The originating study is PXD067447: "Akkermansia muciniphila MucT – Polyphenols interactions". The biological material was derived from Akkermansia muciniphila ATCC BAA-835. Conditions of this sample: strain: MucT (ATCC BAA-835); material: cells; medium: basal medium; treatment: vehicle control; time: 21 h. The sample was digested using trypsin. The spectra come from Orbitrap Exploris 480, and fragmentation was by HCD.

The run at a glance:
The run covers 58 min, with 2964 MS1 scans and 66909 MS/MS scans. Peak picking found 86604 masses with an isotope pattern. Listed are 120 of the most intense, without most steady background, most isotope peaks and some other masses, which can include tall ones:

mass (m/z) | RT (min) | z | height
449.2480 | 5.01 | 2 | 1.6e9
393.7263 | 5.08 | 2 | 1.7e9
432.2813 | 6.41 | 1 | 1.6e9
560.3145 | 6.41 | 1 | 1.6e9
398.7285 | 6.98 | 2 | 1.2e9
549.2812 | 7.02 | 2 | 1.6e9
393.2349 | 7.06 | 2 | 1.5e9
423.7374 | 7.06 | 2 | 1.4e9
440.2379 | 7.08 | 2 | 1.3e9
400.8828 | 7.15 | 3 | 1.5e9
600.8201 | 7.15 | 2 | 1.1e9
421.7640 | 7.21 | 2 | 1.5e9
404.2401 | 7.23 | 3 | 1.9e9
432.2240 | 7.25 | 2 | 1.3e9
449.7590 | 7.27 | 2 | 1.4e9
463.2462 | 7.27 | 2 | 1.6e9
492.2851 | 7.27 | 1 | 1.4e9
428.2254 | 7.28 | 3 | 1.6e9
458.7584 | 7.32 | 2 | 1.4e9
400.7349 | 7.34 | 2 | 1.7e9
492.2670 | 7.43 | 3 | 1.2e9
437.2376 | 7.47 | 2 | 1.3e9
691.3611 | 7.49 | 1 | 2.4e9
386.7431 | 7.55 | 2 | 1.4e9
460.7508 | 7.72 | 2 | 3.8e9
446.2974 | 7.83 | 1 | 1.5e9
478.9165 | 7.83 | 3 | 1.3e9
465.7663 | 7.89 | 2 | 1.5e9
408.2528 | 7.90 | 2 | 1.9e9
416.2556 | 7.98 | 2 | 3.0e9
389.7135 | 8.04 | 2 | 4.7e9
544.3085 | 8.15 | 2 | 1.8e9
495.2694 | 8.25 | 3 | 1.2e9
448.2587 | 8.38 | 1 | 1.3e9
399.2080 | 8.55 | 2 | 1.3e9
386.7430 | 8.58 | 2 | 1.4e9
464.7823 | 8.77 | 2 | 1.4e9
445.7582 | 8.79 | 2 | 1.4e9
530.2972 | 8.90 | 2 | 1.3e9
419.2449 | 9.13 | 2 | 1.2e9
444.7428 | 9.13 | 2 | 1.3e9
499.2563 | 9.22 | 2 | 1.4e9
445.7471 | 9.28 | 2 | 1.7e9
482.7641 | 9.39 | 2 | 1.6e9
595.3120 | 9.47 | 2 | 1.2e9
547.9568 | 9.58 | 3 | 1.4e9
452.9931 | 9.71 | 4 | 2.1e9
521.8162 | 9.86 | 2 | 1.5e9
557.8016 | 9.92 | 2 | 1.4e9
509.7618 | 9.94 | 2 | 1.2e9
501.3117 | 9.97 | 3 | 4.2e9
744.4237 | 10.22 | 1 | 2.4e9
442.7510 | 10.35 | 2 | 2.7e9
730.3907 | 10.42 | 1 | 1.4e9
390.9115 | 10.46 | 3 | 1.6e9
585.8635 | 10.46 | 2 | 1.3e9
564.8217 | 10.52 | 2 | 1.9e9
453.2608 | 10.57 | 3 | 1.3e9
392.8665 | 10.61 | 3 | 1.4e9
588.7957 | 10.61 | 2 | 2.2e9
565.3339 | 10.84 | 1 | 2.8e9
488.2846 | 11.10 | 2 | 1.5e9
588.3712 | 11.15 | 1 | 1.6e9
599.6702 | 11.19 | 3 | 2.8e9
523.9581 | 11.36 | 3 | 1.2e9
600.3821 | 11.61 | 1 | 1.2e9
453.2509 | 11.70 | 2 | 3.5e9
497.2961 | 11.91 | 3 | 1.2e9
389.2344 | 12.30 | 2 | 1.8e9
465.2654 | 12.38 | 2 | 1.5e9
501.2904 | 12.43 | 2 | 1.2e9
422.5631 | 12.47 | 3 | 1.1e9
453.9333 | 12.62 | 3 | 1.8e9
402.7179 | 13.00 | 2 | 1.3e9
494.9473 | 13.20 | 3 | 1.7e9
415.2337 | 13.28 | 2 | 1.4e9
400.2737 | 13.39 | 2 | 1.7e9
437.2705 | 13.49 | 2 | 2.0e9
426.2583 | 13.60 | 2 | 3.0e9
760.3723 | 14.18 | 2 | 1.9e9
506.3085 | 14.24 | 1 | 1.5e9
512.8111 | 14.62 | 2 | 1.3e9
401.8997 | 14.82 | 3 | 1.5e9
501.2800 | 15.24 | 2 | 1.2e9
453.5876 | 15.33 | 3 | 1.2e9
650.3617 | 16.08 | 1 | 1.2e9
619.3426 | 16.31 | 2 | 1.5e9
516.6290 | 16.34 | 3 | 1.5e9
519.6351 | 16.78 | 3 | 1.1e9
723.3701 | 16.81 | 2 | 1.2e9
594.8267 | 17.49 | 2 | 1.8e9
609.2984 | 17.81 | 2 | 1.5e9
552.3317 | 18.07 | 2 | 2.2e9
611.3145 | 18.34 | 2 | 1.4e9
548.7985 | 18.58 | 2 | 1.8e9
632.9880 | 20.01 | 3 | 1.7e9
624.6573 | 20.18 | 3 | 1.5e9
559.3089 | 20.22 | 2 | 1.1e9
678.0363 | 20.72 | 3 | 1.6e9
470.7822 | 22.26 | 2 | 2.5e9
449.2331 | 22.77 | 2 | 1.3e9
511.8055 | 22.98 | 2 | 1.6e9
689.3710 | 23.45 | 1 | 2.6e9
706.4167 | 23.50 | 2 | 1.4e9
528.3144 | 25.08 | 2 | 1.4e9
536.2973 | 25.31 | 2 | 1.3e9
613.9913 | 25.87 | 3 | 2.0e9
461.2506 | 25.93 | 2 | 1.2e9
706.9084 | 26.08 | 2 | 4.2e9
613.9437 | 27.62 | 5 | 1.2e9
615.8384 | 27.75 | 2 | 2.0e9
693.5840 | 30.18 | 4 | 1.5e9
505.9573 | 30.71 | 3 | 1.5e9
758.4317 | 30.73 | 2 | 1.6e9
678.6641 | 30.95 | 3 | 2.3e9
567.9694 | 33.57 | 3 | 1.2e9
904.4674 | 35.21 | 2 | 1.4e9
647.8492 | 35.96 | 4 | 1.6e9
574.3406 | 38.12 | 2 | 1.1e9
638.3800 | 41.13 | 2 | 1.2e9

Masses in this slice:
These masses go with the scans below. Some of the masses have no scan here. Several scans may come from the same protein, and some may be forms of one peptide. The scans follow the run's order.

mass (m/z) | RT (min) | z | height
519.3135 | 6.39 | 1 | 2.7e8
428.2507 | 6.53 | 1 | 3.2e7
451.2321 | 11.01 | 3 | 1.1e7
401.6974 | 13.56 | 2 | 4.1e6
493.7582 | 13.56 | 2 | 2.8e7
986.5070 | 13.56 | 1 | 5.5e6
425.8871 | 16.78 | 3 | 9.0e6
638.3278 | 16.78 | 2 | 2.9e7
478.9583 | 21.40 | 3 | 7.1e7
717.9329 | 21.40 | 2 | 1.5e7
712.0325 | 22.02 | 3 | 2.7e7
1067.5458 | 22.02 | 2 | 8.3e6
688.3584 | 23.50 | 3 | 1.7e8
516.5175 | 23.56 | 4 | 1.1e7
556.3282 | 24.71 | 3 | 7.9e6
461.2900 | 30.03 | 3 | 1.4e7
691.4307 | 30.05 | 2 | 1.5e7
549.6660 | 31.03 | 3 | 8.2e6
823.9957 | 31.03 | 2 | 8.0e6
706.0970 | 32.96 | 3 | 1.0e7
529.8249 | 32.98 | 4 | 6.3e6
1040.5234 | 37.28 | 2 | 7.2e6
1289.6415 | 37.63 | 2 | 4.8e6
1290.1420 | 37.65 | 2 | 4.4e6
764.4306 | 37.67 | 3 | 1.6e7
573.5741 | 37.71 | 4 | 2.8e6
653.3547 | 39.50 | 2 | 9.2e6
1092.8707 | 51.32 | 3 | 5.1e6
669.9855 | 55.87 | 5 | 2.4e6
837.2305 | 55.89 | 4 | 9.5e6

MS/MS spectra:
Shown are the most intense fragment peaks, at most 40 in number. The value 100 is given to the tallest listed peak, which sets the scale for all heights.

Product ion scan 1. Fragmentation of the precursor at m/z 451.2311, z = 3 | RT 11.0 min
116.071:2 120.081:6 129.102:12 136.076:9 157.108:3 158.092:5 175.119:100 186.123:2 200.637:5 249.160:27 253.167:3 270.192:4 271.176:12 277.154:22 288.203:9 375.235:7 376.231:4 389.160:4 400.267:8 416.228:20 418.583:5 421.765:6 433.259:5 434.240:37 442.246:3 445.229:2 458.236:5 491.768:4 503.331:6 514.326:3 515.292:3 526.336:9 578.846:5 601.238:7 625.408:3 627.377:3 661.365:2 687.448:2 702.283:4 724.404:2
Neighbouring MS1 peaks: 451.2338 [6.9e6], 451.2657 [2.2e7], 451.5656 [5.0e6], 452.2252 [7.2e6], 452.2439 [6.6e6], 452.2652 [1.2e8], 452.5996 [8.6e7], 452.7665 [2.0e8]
Marked peaks:
- 175.119: y1 +R
- 375.235: y3 +TV
- 503.331: y4 +K
- 376.231: y6(2+) +TF
- 389.160: b3 +RCE
- 601.238: b5 +PD
- 702.283: b6 +T
- 157.108: y1-18
- 158.092: y1-17
- 445.229: prec-18(3+)
- 120.081: imm. F
Candidates:
* RCEPDTFKTVR, very strong
Protein: AMP-dependent synthetase and ligase (Amuc_1720, B2UMI2)

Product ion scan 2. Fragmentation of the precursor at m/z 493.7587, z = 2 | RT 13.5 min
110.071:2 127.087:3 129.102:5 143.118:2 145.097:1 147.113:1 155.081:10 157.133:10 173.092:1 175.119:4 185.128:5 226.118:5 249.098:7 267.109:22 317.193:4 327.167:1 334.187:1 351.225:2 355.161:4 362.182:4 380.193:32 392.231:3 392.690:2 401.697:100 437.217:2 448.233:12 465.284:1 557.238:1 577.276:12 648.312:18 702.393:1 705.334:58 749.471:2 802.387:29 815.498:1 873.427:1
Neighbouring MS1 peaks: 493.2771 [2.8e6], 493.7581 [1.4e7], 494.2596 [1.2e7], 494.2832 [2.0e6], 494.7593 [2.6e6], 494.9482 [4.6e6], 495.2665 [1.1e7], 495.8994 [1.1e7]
Marked peaks:
- 175.119: y1 +R
- 317.193: y3 +AA
- 448.233: y4 +M
- 577.276: y5 +E
- 648.312: y6 +A
- 705.334: y7 +G
- 802.387: y8 +P
- 401.697: y8(2+)
- 873.427: y9 +A
- 437.217: y9(2+)
- 185.128: b2 +LA
- 392.690: y8-18(2+)
- 392.231: b5-18
- 157.133: a2
- 127.087: int(PG-28)
- 155.081: int(PG)
- 226.118: int(APG)
- 355.161: int(PGAE)
- 557.238: int(PGAEMA)
Candidates:
* LAPGAEMAAR, very strong
Protein: AMP-dependent synthetase and ligase (Amuc_1720, B2UMI2)

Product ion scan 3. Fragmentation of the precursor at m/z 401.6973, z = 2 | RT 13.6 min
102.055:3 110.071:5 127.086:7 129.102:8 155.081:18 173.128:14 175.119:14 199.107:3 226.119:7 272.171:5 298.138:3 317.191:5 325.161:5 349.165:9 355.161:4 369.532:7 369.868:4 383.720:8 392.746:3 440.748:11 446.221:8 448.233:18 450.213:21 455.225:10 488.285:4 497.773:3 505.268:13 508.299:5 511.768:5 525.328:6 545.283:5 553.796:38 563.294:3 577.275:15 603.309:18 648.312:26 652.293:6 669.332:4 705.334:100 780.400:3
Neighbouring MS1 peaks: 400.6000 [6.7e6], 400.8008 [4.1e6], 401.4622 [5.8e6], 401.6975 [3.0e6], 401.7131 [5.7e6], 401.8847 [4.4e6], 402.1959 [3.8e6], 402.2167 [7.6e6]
Against scan 2, this peptide measures about 184.12 Da lighter. The two peak together, so the shorter may have broken off the longer in the ion source. Recurring here: that scan's y1, y3, y4, y5, y6 and y7.
Marked peaks:
- 175.119: y1 +R
- 317.191: y3 +AA
- 448.233: y4 +M
- 577.275: y5 +E
- 648.312: y6 +A
- 705.334: y7 +G
- 155.081: b2 +PG
- 226.119: b3 +A
- 355.161: b4 +E
- 127.086: a2
- 102.055: imm. E
Candidates:
* PGAEMAAR, very strong
Protein: AMP-dependent synthetase and ligase (Amuc_1720, B2UMI2)

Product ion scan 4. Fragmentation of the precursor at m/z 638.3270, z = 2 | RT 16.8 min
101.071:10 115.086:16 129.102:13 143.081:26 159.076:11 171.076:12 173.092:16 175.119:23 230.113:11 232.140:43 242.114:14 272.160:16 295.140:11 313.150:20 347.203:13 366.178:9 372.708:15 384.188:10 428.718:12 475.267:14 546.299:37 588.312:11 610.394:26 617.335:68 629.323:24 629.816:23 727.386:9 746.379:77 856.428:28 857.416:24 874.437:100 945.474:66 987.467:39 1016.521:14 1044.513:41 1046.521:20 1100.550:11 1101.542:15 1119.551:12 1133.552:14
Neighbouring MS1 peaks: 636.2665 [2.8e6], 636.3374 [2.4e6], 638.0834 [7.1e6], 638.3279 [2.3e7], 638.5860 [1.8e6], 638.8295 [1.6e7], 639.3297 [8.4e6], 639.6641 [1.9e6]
Marked peaks:
- 175.119: y1 +R
- 232.140: y2 +G
- 588.312: y5 +INE
- 372.708: y6(2+) +R
- 159.076: b2 +SA
- 272.160: b3 +I
- 1044.513: b9
- 1101.542: b10 +G
- 727.386: y6-17
- 856.428: y7-17
- 428.718: y7-17(2+)
- 987.467: y8-17
- 1100.550: y9-17
- 1016.521: a9
- 629.323: prec-18(2+)
- 629.816: prec-17(2+)
Candidates:
* SAIMERINEGR, very strong
Protein: AMP-dependent synthetase and ligase (Amuc_1720, B2UMI2)

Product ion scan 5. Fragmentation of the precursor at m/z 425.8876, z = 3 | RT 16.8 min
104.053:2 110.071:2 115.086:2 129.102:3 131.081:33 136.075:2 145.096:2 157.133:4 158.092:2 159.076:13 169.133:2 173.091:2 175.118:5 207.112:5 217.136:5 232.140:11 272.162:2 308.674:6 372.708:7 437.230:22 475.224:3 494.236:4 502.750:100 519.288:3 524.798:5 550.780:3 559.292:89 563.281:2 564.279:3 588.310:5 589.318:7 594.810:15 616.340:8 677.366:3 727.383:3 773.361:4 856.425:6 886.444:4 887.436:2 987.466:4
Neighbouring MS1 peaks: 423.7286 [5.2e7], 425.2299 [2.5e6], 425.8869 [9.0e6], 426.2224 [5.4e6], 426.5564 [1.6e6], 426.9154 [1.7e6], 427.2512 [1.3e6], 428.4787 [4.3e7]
The same neutral mass as scan 4, in a different charge state and at about the same time. The peaks in common include scan 4's b2, b3, y1, y2, y5 and y6(2+).
Marked peaks:
- 175.118: y1 +R
- 232.140: y2 +G
- 475.224: y4 +NE
- 588.310: y5 +I
- 372.708: y6(2+) +R
- 437.230: y7(2+) +E
- 502.750: y8(2+) +M
- 559.292: y9(2+) +I
- 594.810: y10(2+) +A
- 159.076: b2 +SA
- 272.162: b3 +I
- 158.092: y1-17
- 727.383: y6-17
- 856.425: y7-17
- 987.466: y8-17
- 494.236: y8-17(2+)
- 550.780: y9-17(2+)
- 131.081: a2
- 104.053: imm. M
Candidates:
* SAIMERINEGR, very strong
Protein: AMP-dependent synthetase and ligase (Amuc_1720, B2UMI2)

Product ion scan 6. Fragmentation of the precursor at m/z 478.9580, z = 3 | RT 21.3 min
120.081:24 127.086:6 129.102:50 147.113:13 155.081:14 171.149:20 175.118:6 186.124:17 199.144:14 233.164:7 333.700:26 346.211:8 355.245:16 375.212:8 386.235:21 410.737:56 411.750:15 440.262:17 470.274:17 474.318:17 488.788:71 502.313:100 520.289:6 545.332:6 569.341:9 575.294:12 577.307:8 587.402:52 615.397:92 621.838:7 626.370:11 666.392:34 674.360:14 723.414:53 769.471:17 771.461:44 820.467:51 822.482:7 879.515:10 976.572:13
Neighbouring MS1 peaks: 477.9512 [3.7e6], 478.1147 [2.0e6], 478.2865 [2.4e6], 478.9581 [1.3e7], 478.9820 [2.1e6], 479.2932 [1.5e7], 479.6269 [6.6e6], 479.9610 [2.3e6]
Marked peaks:
- 147.113: y1 +K
- 470.274: y4 +SHV
- 569.341: y5 +V
- 666.392: y6 +P
- 333.700: y6(2+)
- 723.414: y7 +G
- 820.467: y8 +P
- 410.737: y8(2+)
- 355.245: b3 +RVV
- 502.313: b4 +F
- 615.397: b5 +L
- 769.471: b7 +PG
- 129.102: y1-18
- 120.081: b2-17(2+)
- 474.318: a4
- 587.402: a5
- 127.086: int(PG-28)
- 155.081: int(PG)
- 171.149: int(VV-28)
- 199.144: int(VV)
- 346.211: int(VVF)
- 520.289: int(PVSHV)
- 575.294: int(PGPVSH)
Candidates:
* RVVFLPGPVSHVK, very strong
Protein: AMP-dependent synthetase and ligase (Amuc_1720, B2UMI2)

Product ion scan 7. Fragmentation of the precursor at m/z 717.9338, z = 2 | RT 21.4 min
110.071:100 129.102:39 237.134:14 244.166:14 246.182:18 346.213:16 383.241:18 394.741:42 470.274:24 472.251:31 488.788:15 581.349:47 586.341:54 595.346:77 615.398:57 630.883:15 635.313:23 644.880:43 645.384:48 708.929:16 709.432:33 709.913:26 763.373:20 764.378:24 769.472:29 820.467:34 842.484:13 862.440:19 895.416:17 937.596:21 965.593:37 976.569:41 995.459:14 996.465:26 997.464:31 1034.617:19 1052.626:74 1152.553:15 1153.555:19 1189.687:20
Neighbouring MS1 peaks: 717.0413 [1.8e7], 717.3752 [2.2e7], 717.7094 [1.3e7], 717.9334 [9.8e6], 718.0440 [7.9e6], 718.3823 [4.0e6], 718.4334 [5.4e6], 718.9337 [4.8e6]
The same neutral mass as scan 6, at another charge and at about the same time. Recurring here: that scan's b5, b7, y4 and y8.
Marked peaks:
- 246.182: y2 +VK
- 383.241: y3 +H
- 470.274: y4 +S
- 820.467: y8
- 615.398: b5
- 769.472: b7 +PG
- 965.593: b9 +PV
- 1052.626: b10 +S
- 1189.687: b11 +H
- 595.346: b11(2+)
- 644.880: b12(2+) +V
- 129.102: y1-18
- 581.349: y11-18(2+)
- 630.883: y12-18(2+)
- 1034.617: b10-18
- 586.341: b11-18(2+)
- 937.596: a9
- 708.929: prec-18(2+)
- 237.134: int(HV)
- 346.213: int(VVF)
- 110.071: imm. H
- 645.384: b12(2+)+i
Candidates:
* RVVFLPGPVSHVK, very strong
Protein: AMP-dependent synthetase and ligase (Amuc_1720, B2UMI2)
Another precursor seems to contribute: NKKELAGSGIGVTMQYPEAR, charge 3, m/z 717.04; its peaks: y4 472.251, y5 635.313, y6 763.373, y8 995.459

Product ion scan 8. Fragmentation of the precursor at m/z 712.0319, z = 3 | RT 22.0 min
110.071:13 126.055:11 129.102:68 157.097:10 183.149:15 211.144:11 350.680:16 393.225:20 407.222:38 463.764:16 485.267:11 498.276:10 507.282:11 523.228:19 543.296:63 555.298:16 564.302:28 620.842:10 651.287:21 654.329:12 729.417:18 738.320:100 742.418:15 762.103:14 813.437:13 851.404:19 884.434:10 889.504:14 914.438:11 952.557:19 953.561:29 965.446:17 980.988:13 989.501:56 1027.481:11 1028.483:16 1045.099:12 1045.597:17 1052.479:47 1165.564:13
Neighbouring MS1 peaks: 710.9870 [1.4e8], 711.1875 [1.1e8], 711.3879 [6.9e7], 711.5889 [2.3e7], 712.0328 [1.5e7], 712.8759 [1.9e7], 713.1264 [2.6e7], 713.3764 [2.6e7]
Marked peaks:
- 523.228: y4
- 651.287: y5 +Q
- 738.320: y6 +S
- 851.404: y7 +I
- 965.446: y8 +N
- 1052.479: y9 +S
- 1165.564: y10 +L
- 884.434: y15(2+)
- 989.501: y17(2+) +PL
- 157.097: b2 +GV
- 485.267: b9(2+)
- 980.988: y17-17(2+)
- 129.102: a2
- 183.149: int(PL-28)
- 211.144: int(PL)
- 110.071: imm. H
Candidates:
* GVPLTHHNLLSNISQC[Propionamide]SSR, moderate
Protein: AMP-dependent synthetase and ligase (Amuc_1720, B2UMI2), if the peptide is right

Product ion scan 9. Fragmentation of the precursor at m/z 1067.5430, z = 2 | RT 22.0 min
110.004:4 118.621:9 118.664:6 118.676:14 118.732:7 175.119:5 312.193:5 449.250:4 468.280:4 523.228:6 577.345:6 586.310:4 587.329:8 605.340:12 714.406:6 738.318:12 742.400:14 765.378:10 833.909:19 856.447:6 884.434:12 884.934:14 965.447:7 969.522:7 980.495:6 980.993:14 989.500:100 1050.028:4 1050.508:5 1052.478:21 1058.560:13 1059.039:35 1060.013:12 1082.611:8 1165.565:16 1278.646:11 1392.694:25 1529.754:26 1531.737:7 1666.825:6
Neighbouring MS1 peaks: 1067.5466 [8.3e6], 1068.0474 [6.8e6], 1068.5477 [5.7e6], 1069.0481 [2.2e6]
Marked peaks:
- 175.119: y1 +R
- 523.228: y4 +C[Propionamide]SS
- 738.318: y6 +SQ
- 965.447: y8 +NI
- 1052.478: y9 +S
- 1165.565: y10 +L
- 1278.646: y11 +L
- 1392.694: y12 +N
- 1529.754: y13 +H
- 765.378: y13(2+)
- 1666.825: y14 +H
- 833.909: y14(2+)
- 884.434: y15(2+) +T
- 989.500: y17(2+) +PL
- 468.280: b5
- 605.340: b6 +H
- 742.400: b7 +H
- 856.447: b8 +N
- 969.522: b9 +L
- 1082.611: b10 +L
- 980.495: b18(2+)
- 980.993: y17-17(2+)
- 587.329: b6-18
- 884.934: b16-17(2+)
- 577.345: a6
- 714.406: a7
- 1059.039: prec-17(2+)
- 312.193: int(PLT)
- 449.250: int(PLTH)
- 586.310: int(PLTHH)
Candidates:
* GVPLTHHNLLSNISQC[Propionamide]SSR, moderate
Protein: AMP-dependent synthetase and ligase (Amuc_1720, B2UMI2), if the peptide is right

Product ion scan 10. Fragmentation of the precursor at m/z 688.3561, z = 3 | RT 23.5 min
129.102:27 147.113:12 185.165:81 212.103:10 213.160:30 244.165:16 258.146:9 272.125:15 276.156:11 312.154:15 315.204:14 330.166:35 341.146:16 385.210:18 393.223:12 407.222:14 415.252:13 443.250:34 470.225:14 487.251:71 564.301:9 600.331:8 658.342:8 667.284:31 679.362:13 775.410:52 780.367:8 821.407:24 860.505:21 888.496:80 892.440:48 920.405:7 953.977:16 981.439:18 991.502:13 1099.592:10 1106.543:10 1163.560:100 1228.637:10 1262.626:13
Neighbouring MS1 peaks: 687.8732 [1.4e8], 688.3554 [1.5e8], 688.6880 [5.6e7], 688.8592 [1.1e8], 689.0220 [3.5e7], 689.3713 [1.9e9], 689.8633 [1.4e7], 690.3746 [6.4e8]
Marked peaks:
- 667.284: y6
- 780.367: y7 +I
- 981.439: y9 +SN
- 953.977: y17(2+)
- 892.440: b17-18(2+)
- 129.102: a2
Candidates:
* GVPLTHHNLLSNISQCSSR, weak
Protein: AMP-dependent synthetase and ligase (Amuc_1720, B2UMI2), if the peptide is right
Another precursor seems to contribute: ARLFGTEIPNEK, charge 2, m/z 687.87; its peaks: y1 147.113, y2 276.156, y4 487.251, y5 600.331, b7 775.410, b8 888.496, b10 1099.592, b11 1228.637

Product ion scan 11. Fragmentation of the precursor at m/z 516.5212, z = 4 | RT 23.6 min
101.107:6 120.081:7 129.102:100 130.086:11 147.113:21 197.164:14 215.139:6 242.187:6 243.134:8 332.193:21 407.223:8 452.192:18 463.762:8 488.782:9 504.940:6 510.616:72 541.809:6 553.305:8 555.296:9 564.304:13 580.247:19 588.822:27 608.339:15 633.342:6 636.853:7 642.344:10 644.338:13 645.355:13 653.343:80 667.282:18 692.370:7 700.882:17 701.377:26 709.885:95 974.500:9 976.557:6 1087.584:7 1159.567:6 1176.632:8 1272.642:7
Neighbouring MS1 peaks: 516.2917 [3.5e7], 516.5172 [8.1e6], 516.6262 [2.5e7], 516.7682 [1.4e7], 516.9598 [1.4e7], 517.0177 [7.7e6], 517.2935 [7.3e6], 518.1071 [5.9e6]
Marked peaks:
- 452.192: y4
- 580.247: y5 +Q
- 667.282: y6 +S
- 541.809: b10(2+)
- 642.344: b12(2+) +SN
- 633.342: b12-18(2+)
- 129.102: a2
Candidates:
* GVPLTHHNLLSNISQCSSR, strong
Protein: AMP-dependent synthetase and ligase (Amuc_1720, B2UMI2)

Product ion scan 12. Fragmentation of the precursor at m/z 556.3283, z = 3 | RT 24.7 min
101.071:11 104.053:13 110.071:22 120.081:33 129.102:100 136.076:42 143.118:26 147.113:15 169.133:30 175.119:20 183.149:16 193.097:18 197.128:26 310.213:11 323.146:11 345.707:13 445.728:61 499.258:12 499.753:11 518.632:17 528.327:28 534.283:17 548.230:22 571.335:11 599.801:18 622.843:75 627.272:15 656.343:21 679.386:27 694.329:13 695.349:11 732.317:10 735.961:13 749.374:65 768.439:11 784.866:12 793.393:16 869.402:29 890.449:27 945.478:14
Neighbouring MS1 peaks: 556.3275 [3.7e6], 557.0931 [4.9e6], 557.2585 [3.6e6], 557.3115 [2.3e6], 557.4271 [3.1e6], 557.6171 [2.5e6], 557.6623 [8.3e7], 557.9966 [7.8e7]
Marked peaks:
- 175.119: y1 +R
- 534.283: y4 +KQC
- 622.843: y11(2+)
- 679.386: y12(2+) +L
- 518.632: y14(3+) +PV
- 310.213: b3 +IPV
- 768.439: y14-18(2+)
- 183.149: a2
- 101.071: imm. Q
Candidates:
* IPVLPSGKLDIKQCR, strong
Protein: AMP-dependent synthetase and ligase (Amuc_1720, B2UMI2)

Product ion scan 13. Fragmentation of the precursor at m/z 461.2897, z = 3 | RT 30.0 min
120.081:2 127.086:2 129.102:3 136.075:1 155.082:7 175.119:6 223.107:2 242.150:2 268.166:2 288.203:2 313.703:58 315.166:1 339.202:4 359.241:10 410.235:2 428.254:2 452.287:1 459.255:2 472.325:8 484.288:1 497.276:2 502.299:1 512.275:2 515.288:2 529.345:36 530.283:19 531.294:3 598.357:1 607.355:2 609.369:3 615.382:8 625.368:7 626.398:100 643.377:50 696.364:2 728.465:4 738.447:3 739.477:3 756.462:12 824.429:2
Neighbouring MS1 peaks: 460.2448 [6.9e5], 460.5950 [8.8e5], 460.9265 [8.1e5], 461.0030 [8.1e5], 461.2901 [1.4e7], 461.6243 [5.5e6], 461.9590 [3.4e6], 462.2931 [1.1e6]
Marked peaks:
- 175.119: y1 +R
- 288.203: y2 +I
- 359.241: y3 +A
- 472.325: y4 +I
- 529.345: y5 +G
- 626.398: y6 +P
- 313.703: y6(2+)
- 739.477: y7 +L
- 459.255: b5
- 643.377: b7 +AL
- 756.462: b8 +L
- 609.369: y6-17
- 625.368: b7-18
- 738.447: b8-18
- 615.382: a7
- 728.465: a8
- 127.086: int(PG-28)
- 155.082: int(PG)
- 242.150: int(GAL)
- 268.166: int(LPG)
- 315.166: int(SVGA)
- 339.202: int(PGIA)
- 452.287: int(PGIAI)
Candidates:
* KSSVGALLPGIAIR, very strong
Protein: AMP-dependent synthetase and ligase (Amuc_1720, B2UMI2)

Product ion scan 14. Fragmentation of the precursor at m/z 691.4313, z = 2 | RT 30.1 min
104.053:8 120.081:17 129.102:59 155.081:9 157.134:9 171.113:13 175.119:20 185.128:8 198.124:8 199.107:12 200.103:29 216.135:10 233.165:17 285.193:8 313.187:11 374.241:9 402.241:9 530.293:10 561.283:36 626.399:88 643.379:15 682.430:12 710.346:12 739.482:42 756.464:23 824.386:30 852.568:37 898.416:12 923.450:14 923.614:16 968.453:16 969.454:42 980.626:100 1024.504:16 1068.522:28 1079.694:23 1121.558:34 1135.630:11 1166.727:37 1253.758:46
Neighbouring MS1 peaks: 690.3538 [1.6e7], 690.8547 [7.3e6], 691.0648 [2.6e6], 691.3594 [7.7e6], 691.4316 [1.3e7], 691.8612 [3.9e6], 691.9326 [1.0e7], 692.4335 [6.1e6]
The same neutral mass as scan 13, in a different charge state and at about the same time. Recurring here: scan 13's b7, b8, y1, y6 and y7.
Marked peaks:
- 175.119: y1 +R
- 626.399: y6
- 739.482: y7 +L
- 852.568: y8 +L
- 980.626: y10 +GA
- 1079.694: y11 +V
- 1166.727: y12 +S
- 1253.758: y13 +S
- 216.135: b2 +KS
- 530.293: b6
- 643.379: b7 +L
- 756.464: b8 +L
- 198.124: b2-18
- 199.107: b2-17
- 313.187: b7-18(2+)
- 682.430: prec-18(2+)
- 155.081: int(PG)
- 157.134: int(AL-28)
- 171.113: int(GI)
- 185.128: int(AL)
Candidates:
* KSSVGALLPGIAIR, very strong
Protein: AMP-dependent synthetase and ligase (Amuc_1720, B2UMI2)

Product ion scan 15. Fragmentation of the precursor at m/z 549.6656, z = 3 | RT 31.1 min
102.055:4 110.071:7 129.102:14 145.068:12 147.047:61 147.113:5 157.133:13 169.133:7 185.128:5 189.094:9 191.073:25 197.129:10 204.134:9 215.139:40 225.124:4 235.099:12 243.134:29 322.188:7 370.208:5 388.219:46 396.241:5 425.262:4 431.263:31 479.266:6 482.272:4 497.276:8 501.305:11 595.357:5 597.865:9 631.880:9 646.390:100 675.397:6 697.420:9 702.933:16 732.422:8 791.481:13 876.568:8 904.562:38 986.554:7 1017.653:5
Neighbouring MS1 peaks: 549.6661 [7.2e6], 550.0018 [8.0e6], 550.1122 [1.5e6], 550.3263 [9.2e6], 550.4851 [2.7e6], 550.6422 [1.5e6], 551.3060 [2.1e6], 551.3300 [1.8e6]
Marked peaks:
- 147.113: y1 +K
- 204.134: y2 +G
- 388.219: y4 +PS
- 501.305: y5 +L
- 697.420: y7 +PV
- 597.865: y11(2+)
- 646.390: y12(2+) +P
- 431.263: y12(3+)
- 702.933: y13(2+) +I
- 243.134: b2 +EI
- 129.102: y1-18
- 370.208: y4-18
- 225.124: b2-18
- 102.055: a1
- 215.139: a2
- 169.133: int(PV-28)
- 197.129: int(PV)
- 482.272: int(PVER)
- 595.357: int(PVERI)
Candidates:
* EIIPVERIPVLPSGK, very strong
Protein: AMP-dependent synthetase and ligase (Amuc_1720, B2UMI2)

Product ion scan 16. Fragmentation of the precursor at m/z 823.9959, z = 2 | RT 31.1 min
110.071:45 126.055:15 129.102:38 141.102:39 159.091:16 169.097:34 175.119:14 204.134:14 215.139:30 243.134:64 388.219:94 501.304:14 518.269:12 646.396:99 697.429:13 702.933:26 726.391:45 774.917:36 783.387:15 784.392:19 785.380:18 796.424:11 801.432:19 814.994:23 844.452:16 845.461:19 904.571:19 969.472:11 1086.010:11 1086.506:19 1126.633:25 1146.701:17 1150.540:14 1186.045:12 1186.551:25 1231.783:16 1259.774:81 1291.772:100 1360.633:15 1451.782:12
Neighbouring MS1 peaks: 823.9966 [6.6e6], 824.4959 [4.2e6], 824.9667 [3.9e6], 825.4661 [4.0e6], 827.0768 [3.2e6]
The same neutral mass as scan 15, in a different charge state and at about the same time. Recurring here: that scan's b2, y2, y4, y5, y7, y12(2+) and y13(2+).
Marked peaks:
- 204.134: y2 +GK
- 388.219: y4 +PS
- 501.304: y5 +L
- 697.429: y7 +PV
- 1291.772: y12
- 646.396: y12(2+)
- 702.933: y13(2+) +I
- 243.134: b2 +EI
- 1259.774: b11
- 129.102: y1-18
- 215.139: a2
- 1231.783: a11
- 814.994: prec-18(2+)
Candidates:
* EIIPVERIPVLPSGK, strong
Protein: AMP-dependent synthetase and ligase (Amuc_1720, B2UMI2)

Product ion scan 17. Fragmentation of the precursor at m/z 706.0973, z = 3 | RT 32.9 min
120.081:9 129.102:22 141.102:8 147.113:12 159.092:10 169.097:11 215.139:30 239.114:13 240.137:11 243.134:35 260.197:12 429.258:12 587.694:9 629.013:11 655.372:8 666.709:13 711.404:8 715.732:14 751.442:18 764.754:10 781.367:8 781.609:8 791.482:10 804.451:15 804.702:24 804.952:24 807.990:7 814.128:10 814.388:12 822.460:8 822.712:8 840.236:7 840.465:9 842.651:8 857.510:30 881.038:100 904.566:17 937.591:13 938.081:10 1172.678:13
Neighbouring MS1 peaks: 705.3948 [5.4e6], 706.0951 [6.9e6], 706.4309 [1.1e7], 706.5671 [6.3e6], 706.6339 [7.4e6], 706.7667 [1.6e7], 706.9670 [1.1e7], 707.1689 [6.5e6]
Compared with scan 16, this peptide measures about 469.29 Da heavier. Shared peaks include scan 16's b2. Moved by the same mass, divided by the ion's charge: that scan's y4 to 857.510 (y8 here), y12(2+) to 881.038 (y16(2+) here).
Marked peaks:
- 147.113: y1 +K
- 260.197: y2 +I
- 857.510: y8
- 429.258: y8(2+)
- 881.038: y16(2+)
- 587.694: y16(3+)
- 243.134: b2 +EI
- 129.102: y1-18
- 215.139: a2
Candidates:
* EIIPVERIPVLPSGKLDIK, strong
Protein: AMP-dependent synthetase and ligase (Amuc_1720, B2UMI2)

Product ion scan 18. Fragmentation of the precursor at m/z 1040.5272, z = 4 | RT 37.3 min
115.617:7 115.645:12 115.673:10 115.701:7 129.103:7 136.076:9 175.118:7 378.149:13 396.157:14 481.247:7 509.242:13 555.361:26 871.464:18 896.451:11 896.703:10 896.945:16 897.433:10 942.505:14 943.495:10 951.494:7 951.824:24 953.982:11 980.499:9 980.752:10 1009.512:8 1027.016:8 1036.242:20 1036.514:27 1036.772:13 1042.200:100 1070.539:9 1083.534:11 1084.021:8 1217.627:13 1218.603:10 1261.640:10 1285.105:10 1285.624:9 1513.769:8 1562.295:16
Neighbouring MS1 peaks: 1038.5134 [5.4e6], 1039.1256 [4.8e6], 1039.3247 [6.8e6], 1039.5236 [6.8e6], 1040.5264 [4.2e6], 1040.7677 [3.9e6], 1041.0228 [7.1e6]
Marked peaks:
- 175.118: y1 +R
- 555.361: y5
- 871.464: y9
- 942.505: y10 +A
- 1070.539: y11 +Q
- 1217.627: y12 +F
- 396.157: b3 +MTY
- 509.242: b4 +L
- 1036.514: b9
- 1261.640: y25-18(2+)
- 378.149: b3-18
- 481.247: a4
- 136.076: imm. Y
Candidates:
* MTYLVEEGLPPDTATASHLESTKADGILFQAGGSDPVALR via the M+1 peak, weak
Protein: AMP-dependent synthetase and ligase (Amuc_1720, B2UMI2), if the peptide is right

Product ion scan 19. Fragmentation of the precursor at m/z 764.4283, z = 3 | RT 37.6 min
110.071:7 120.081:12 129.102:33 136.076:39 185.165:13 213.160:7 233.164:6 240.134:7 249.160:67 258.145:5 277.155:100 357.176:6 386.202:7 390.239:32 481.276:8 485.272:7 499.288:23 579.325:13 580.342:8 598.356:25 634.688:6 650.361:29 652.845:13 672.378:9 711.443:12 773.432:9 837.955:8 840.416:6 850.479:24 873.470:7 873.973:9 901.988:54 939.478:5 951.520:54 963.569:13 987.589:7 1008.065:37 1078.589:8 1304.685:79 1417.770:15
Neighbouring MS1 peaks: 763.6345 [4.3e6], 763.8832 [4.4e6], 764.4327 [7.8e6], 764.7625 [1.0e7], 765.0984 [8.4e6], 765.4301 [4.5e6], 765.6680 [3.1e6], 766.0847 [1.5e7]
Marked peaks:
- 579.325: y4
- 650.361: y5 +A
- 850.479: y7 +SI
- 963.569: y8 +L
- 1078.589: y9 +D
- 1304.685: y11 +PE
- 652.845: y11(2+)
- 1417.770: y12 +L
- 773.432: y13(2+) +K
- 837.955: y14(2+) +E
- 873.470: y15(2+) +A
- 901.988: y16(2+) +G
- 951.520: y17(2+) +V
- 1008.065: y18(2+) +I
- 672.378: y18(3+)
- 277.155: b2 +YL
- 390.239: b3 +I
- 987.589: b9
- 129.102: y1-18
- 258.145: y2-18
- 249.160: a2
- 185.165: int(IV-28)
- 213.160: int(IV)
- 357.176: int(VGAE)
- 386.202: int(GAEK)
- 120.081: imm. F
- 136.076: imm. Y
- 873.973: y15(2+)+i
Candidates:
* YLIVGAEKLPEDLSIAFREK, very strong
Protein: AMP-dependent synthetase and ligase (Amuc_1720, B2UMI2)

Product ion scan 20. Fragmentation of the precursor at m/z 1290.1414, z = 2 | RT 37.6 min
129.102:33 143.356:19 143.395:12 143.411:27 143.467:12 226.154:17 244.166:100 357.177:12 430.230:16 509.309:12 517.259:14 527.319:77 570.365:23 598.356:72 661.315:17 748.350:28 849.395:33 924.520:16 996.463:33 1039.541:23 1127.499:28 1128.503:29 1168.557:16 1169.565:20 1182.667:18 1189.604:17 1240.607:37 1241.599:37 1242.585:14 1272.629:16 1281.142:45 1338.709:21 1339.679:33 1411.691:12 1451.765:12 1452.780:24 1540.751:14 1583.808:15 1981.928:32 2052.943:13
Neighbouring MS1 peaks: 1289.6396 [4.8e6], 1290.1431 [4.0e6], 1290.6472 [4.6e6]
Marked peaks:
- 244.166: y2 +PK
- 430.230: y4 +GE
- 517.259: y5 +S
- 661.315: y7 +GS
- 748.350: y8 +S
- 849.395: y9 +T
- 996.463: y10 +F
- 1127.499: y11 +M
- 1240.607: y12 +L
- 1339.679: y13 +V
- 527.319: b5
- 598.356: b6 +A
- 924.520: b10
- 1039.541: b11 +D
- 1338.709: b14 +EAV
- 1451.765: b15 +L
- 129.102: y1-18
- 226.154: y2-18
- 509.309: b5-18
- 570.365: a6
- 1281.142: prec-17(2+)
- 357.177: int(GLDA)
- 1128.503: y11+i
- 1452.780: b15+i
Candidates:
* KLGLDAPTGADEAVLMFTSGSSGEPK via the M+1 peak, very strong
Protein: AMP-dependent synthetase and ligase (Amuc_1720, B2UMI2)

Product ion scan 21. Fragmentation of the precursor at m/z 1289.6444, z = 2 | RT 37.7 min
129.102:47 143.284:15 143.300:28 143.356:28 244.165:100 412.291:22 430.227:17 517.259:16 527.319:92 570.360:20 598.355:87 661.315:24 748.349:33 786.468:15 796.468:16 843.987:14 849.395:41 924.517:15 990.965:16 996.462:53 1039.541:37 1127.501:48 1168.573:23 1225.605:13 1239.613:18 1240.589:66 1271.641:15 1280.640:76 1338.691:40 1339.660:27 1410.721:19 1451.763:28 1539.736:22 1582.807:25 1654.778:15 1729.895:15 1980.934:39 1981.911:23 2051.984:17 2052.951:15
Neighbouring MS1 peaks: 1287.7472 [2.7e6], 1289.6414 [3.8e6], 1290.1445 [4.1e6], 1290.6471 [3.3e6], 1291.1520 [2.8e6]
Marked peaks:
- 244.165: y2 +PK
- 430.227: y4 +GE
- 517.259: y5 +S
- 661.315: y7 +GS
- 748.349: y8 +S
- 849.395: y9 +T
- 996.462: y10 +F
- 1127.501: y11 +M
- 1240.589: y12 +L
- 1339.660: y13 +V
- 1539.736: y15 +EA
- 1654.778: y16 +D
- 1980.934: y20
- 990.965: y20(2+)
- 2051.984: y21 +A
- 1225.605: y25(2+)
- 412.291: b4
- 527.319: b5 +D
- 598.355: b6 +A
- 796.468: b8 +PT
- 924.517: b10 +GA
- 1039.541: b11 +D
- 1168.573: b12 +E
- 1239.613: b13 +A
- 1338.691: b14 +V
- 1451.763: b15 +L
- 1582.807: b16 +M
- 1729.895: b17 +F
- 129.102: y1-18
- 570.360: a6
- 1280.640: prec-18(2+)
Candidates:
* KLGLDAPTGADEAVLMFTSGSSGEPK, very strong
Protein: AMP-dependent synthetase and ligase (Amuc_1720, B2UMI2)

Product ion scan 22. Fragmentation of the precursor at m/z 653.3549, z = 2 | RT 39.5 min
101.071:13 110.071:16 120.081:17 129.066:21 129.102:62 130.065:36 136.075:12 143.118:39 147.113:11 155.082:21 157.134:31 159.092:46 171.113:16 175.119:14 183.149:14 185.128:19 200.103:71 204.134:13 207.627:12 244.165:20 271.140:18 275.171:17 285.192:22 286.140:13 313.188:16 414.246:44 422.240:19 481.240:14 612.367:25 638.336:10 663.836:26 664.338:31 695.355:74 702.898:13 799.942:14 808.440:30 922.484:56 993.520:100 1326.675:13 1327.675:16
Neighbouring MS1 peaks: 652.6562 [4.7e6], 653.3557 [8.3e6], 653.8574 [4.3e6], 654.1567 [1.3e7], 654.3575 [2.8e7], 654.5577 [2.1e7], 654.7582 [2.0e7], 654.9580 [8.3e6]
Marked peaks:
- 147.113: y1 +K
- 204.134: y2 +G
- 275.171: y3 +A
- 422.240: y4 +F
- 638.336: y6 +CL
- 695.355: y7 +G
- 808.440: y8 +L
- 922.484: y9 +N
- 993.520: y10 +A
- 129.066: b2 +GA
- 200.103: b3 +A
- 313.188: b4 +I
- 129.102: y1-18
- 481.240: b6-17
- 101.071: a2
- 285.192: a4
- 143.118: int(LG-28)
- 157.134: int(AI-28)
- 171.113: int(LG)
- 185.128: int(AI)
- 120.081: imm. F
Candidates:
* GAAIANLGCLFAGK, very strong
Protein: AMP-dependent synthetase and ligase (Amuc_1720, B2UMI2)

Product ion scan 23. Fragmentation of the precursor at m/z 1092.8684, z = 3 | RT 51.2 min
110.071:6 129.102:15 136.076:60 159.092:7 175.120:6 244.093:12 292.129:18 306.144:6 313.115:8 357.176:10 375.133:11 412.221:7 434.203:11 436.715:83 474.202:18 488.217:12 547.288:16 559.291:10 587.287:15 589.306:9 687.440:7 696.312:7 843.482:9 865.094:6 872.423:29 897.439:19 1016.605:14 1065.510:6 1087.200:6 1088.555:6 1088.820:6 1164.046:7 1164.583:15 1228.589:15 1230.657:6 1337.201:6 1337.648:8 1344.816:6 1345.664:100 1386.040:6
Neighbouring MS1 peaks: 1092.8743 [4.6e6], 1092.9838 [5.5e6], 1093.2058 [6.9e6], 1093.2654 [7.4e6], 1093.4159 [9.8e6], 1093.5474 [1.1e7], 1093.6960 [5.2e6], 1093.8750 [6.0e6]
Marked peaks:
- 175.120: y1 +R
- 589.306: y4 +EER
- 872.423: y7 +PAD
- 436.715: y7(2+)
- 1228.589: y21(2+)
- 1345.664: y23(2+) +PH
- 357.176: b4
- 488.217: b5 +M
- 587.287: b6 +V
- 559.291: a6
- 1087.200: prec-17(3+)
- 244.093: int(GGE)
- 375.133: int(GGEM)
- 110.071: imm. H
- 159.092: imm. W
Candidates:
* IGGEMVPHEALEAAIMNIWNLDPADEERR, strong
Protein: AMP-dependent synthetase and ligase (Amuc_1720, B2UMI2)

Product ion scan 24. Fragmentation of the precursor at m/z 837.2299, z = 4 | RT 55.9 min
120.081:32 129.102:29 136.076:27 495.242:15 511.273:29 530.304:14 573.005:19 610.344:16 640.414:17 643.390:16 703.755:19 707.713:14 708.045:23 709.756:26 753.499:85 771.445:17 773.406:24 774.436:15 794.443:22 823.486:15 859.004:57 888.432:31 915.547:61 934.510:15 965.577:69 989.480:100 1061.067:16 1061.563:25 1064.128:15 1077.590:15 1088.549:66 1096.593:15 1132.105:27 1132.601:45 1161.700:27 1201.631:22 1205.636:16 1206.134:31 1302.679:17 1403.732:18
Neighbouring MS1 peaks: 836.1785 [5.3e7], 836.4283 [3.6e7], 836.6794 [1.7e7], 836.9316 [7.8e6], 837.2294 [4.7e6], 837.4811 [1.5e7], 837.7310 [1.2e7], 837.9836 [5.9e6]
Marked peaks:
- 511.273: y4
- 610.344: y5 +V
- 773.406: y6 +Y
- 888.432: y7 +D
- 989.480: y8 +T
- 495.242: y8(2+)
- 1088.549: y9 +V
- 1201.631: y10 +L
- 1302.679: y11 +T
- 1403.732: y12 +T
- 794.443: y22(3+)
- 640.414: b6
- 753.499: b7 +I
- 965.577: b9 +PD
- 1161.700: b11 +PV
- 823.486: b16(2+)
- 859.004: b17(2+) +A
- 573.005: b17(3+)
- 915.547: b18(2+) +L
- 1064.128: b21-18(2+)
- 136.076: imm. Y
Candidates:
* RIAVVTIPDPVKGEAVALLTTLVTDYVHQAR, very strong
Protein: AMP-dependent synthetase and ligase (Amuc_1720, B2UMI2)

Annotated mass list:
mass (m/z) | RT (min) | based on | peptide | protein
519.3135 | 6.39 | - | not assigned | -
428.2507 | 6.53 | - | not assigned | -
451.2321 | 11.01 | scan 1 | RCEPDTFKTVR | AMP-dependent synthetase and ligase (B2UMI2)
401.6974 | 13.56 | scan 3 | PGAEMAAR | AMP-dependent synthetase and ligase (B2UMI2)
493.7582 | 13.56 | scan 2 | LAPGAEMAAR | AMP-dependent synthetase and ligase (B2UMI2)
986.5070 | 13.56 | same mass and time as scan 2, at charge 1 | LAPGAEMAAR | AMP-dependent synthetase and ligase (B2UMI2)
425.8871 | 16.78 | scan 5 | SAIMERINEGR | AMP-dependent synthetase and ligase (B2UMI2)
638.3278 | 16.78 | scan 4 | SAIMERINEGR | AMP-dependent synthetase and ligase (B2UMI2)
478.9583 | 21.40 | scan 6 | RVVFLPGPVSHVK | AMP-dependent synthetase and ligase (B2UMI2)
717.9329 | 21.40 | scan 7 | RVVFLPGPVSHVK | AMP-dependent synthetase and ligase (B2UMI2)
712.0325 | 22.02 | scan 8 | GVPLTHHNLLSNISQC[Propionamide]SSR (uncertain) | AMP-dependent synthetase and ligase (B2UMI2), if the peptide is right
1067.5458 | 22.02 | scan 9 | GVPLTHHNLLSNISQC[Propionamide]SSR (uncertain) | AMP-dependent synthetase and ligase (B2UMI2), if the peptide is right
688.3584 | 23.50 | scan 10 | GVPLTHHNLLSNISQCSSR (uncertain) | AMP-dependent synthetase and ligase (B2UMI2), if the peptide is right
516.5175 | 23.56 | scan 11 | GVPLTHHNLLSNISQCSSR | AMP-dependent synthetase and ligase (B2UMI2)
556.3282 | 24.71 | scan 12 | IPVLPSGKLDIKQCR | AMP-dependent synthetase and ligase (B2UMI2)
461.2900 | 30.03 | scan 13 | KSSVGALLPGIAIR | AMP-dependent synthetase and ligase (B2UMI2)
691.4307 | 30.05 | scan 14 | KSSVGALLPGIAIR | AMP-dependent synthetase and ligase (B2UMI2)
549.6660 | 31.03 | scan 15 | EIIPVERIPVLPSGK | AMP-dependent synthetase and ligase (B2UMI2)
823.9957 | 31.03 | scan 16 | EIIPVERIPVLPSGK | AMP-dependent synthetase and ligase (B2UMI2)
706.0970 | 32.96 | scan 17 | EIIPVERIPVLPSGKLDIK | AMP-dependent synthetase and ligase (B2UMI2)
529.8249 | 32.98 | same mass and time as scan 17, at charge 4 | EIIPVERIPVLPSGKLDIK | AMP-dependent synthetase and ligase (B2UMI2)
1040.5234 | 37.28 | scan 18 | MTYLVEEGLPPDTATASHLESTKADGILFQAGGSDPVALR via the M+1 peak (uncertain) | AMP-dependent synthetase and ligase (B2UMI2), if the peptide is right
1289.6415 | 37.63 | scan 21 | KLGLDAPTGADEAVLMFTSGSSGEPK | AMP-dependent synthetase and ligase (B2UMI2)
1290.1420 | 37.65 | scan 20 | KLGLDAPTGADEAVLMFTSGSSGEPK via the M+1 peak | AMP-dependent synthetase and ligase (B2UMI2)
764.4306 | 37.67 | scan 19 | YLIVGAEKLPEDLSIAFREK | AMP-dependent synthetase and ligase (B2UMI2)
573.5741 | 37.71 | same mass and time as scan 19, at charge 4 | YLIVGAEKLPEDLSIAFREK | AMP-dependent synthetase and ligase (B2UMI2)
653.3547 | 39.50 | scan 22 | GAAIANLGCLFAGK | AMP-dependent synthetase and ligase (B2UMI2)
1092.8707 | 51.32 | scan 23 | IGGEMVPHEALEAAIMNIWNLDPADEERR | AMP-dependent synthetase and ligase (B2UMI2)
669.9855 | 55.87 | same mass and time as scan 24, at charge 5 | RIAVVTIPDPVKGEAVALLTTLVTDYVHQAR | AMP-dependent synthetase and ligase (B2UMI2)
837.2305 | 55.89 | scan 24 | RIAVVTIPDPVKGEAVALLTTLVTDYVHQAR | AMP-dependent synthetase and ligase (B2UMI2)

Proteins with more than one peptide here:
- Scans 1, 2, 3, 4, 5, 6, 7, 11, 12, 13, 14, 15, 16, 17, 19, 20, 21, 22, 23 and 24: 15 peptides of AMP-dependent synthetase and ligase (Amuc_1720, B2UMI2). These scans cover residues 78-101, 155-164, 246-259, 338-382, 454-484, 524-537, 608-666 and 686-707 of its 720 residues. Scans 8, 9, 10 and 18 may belong here too.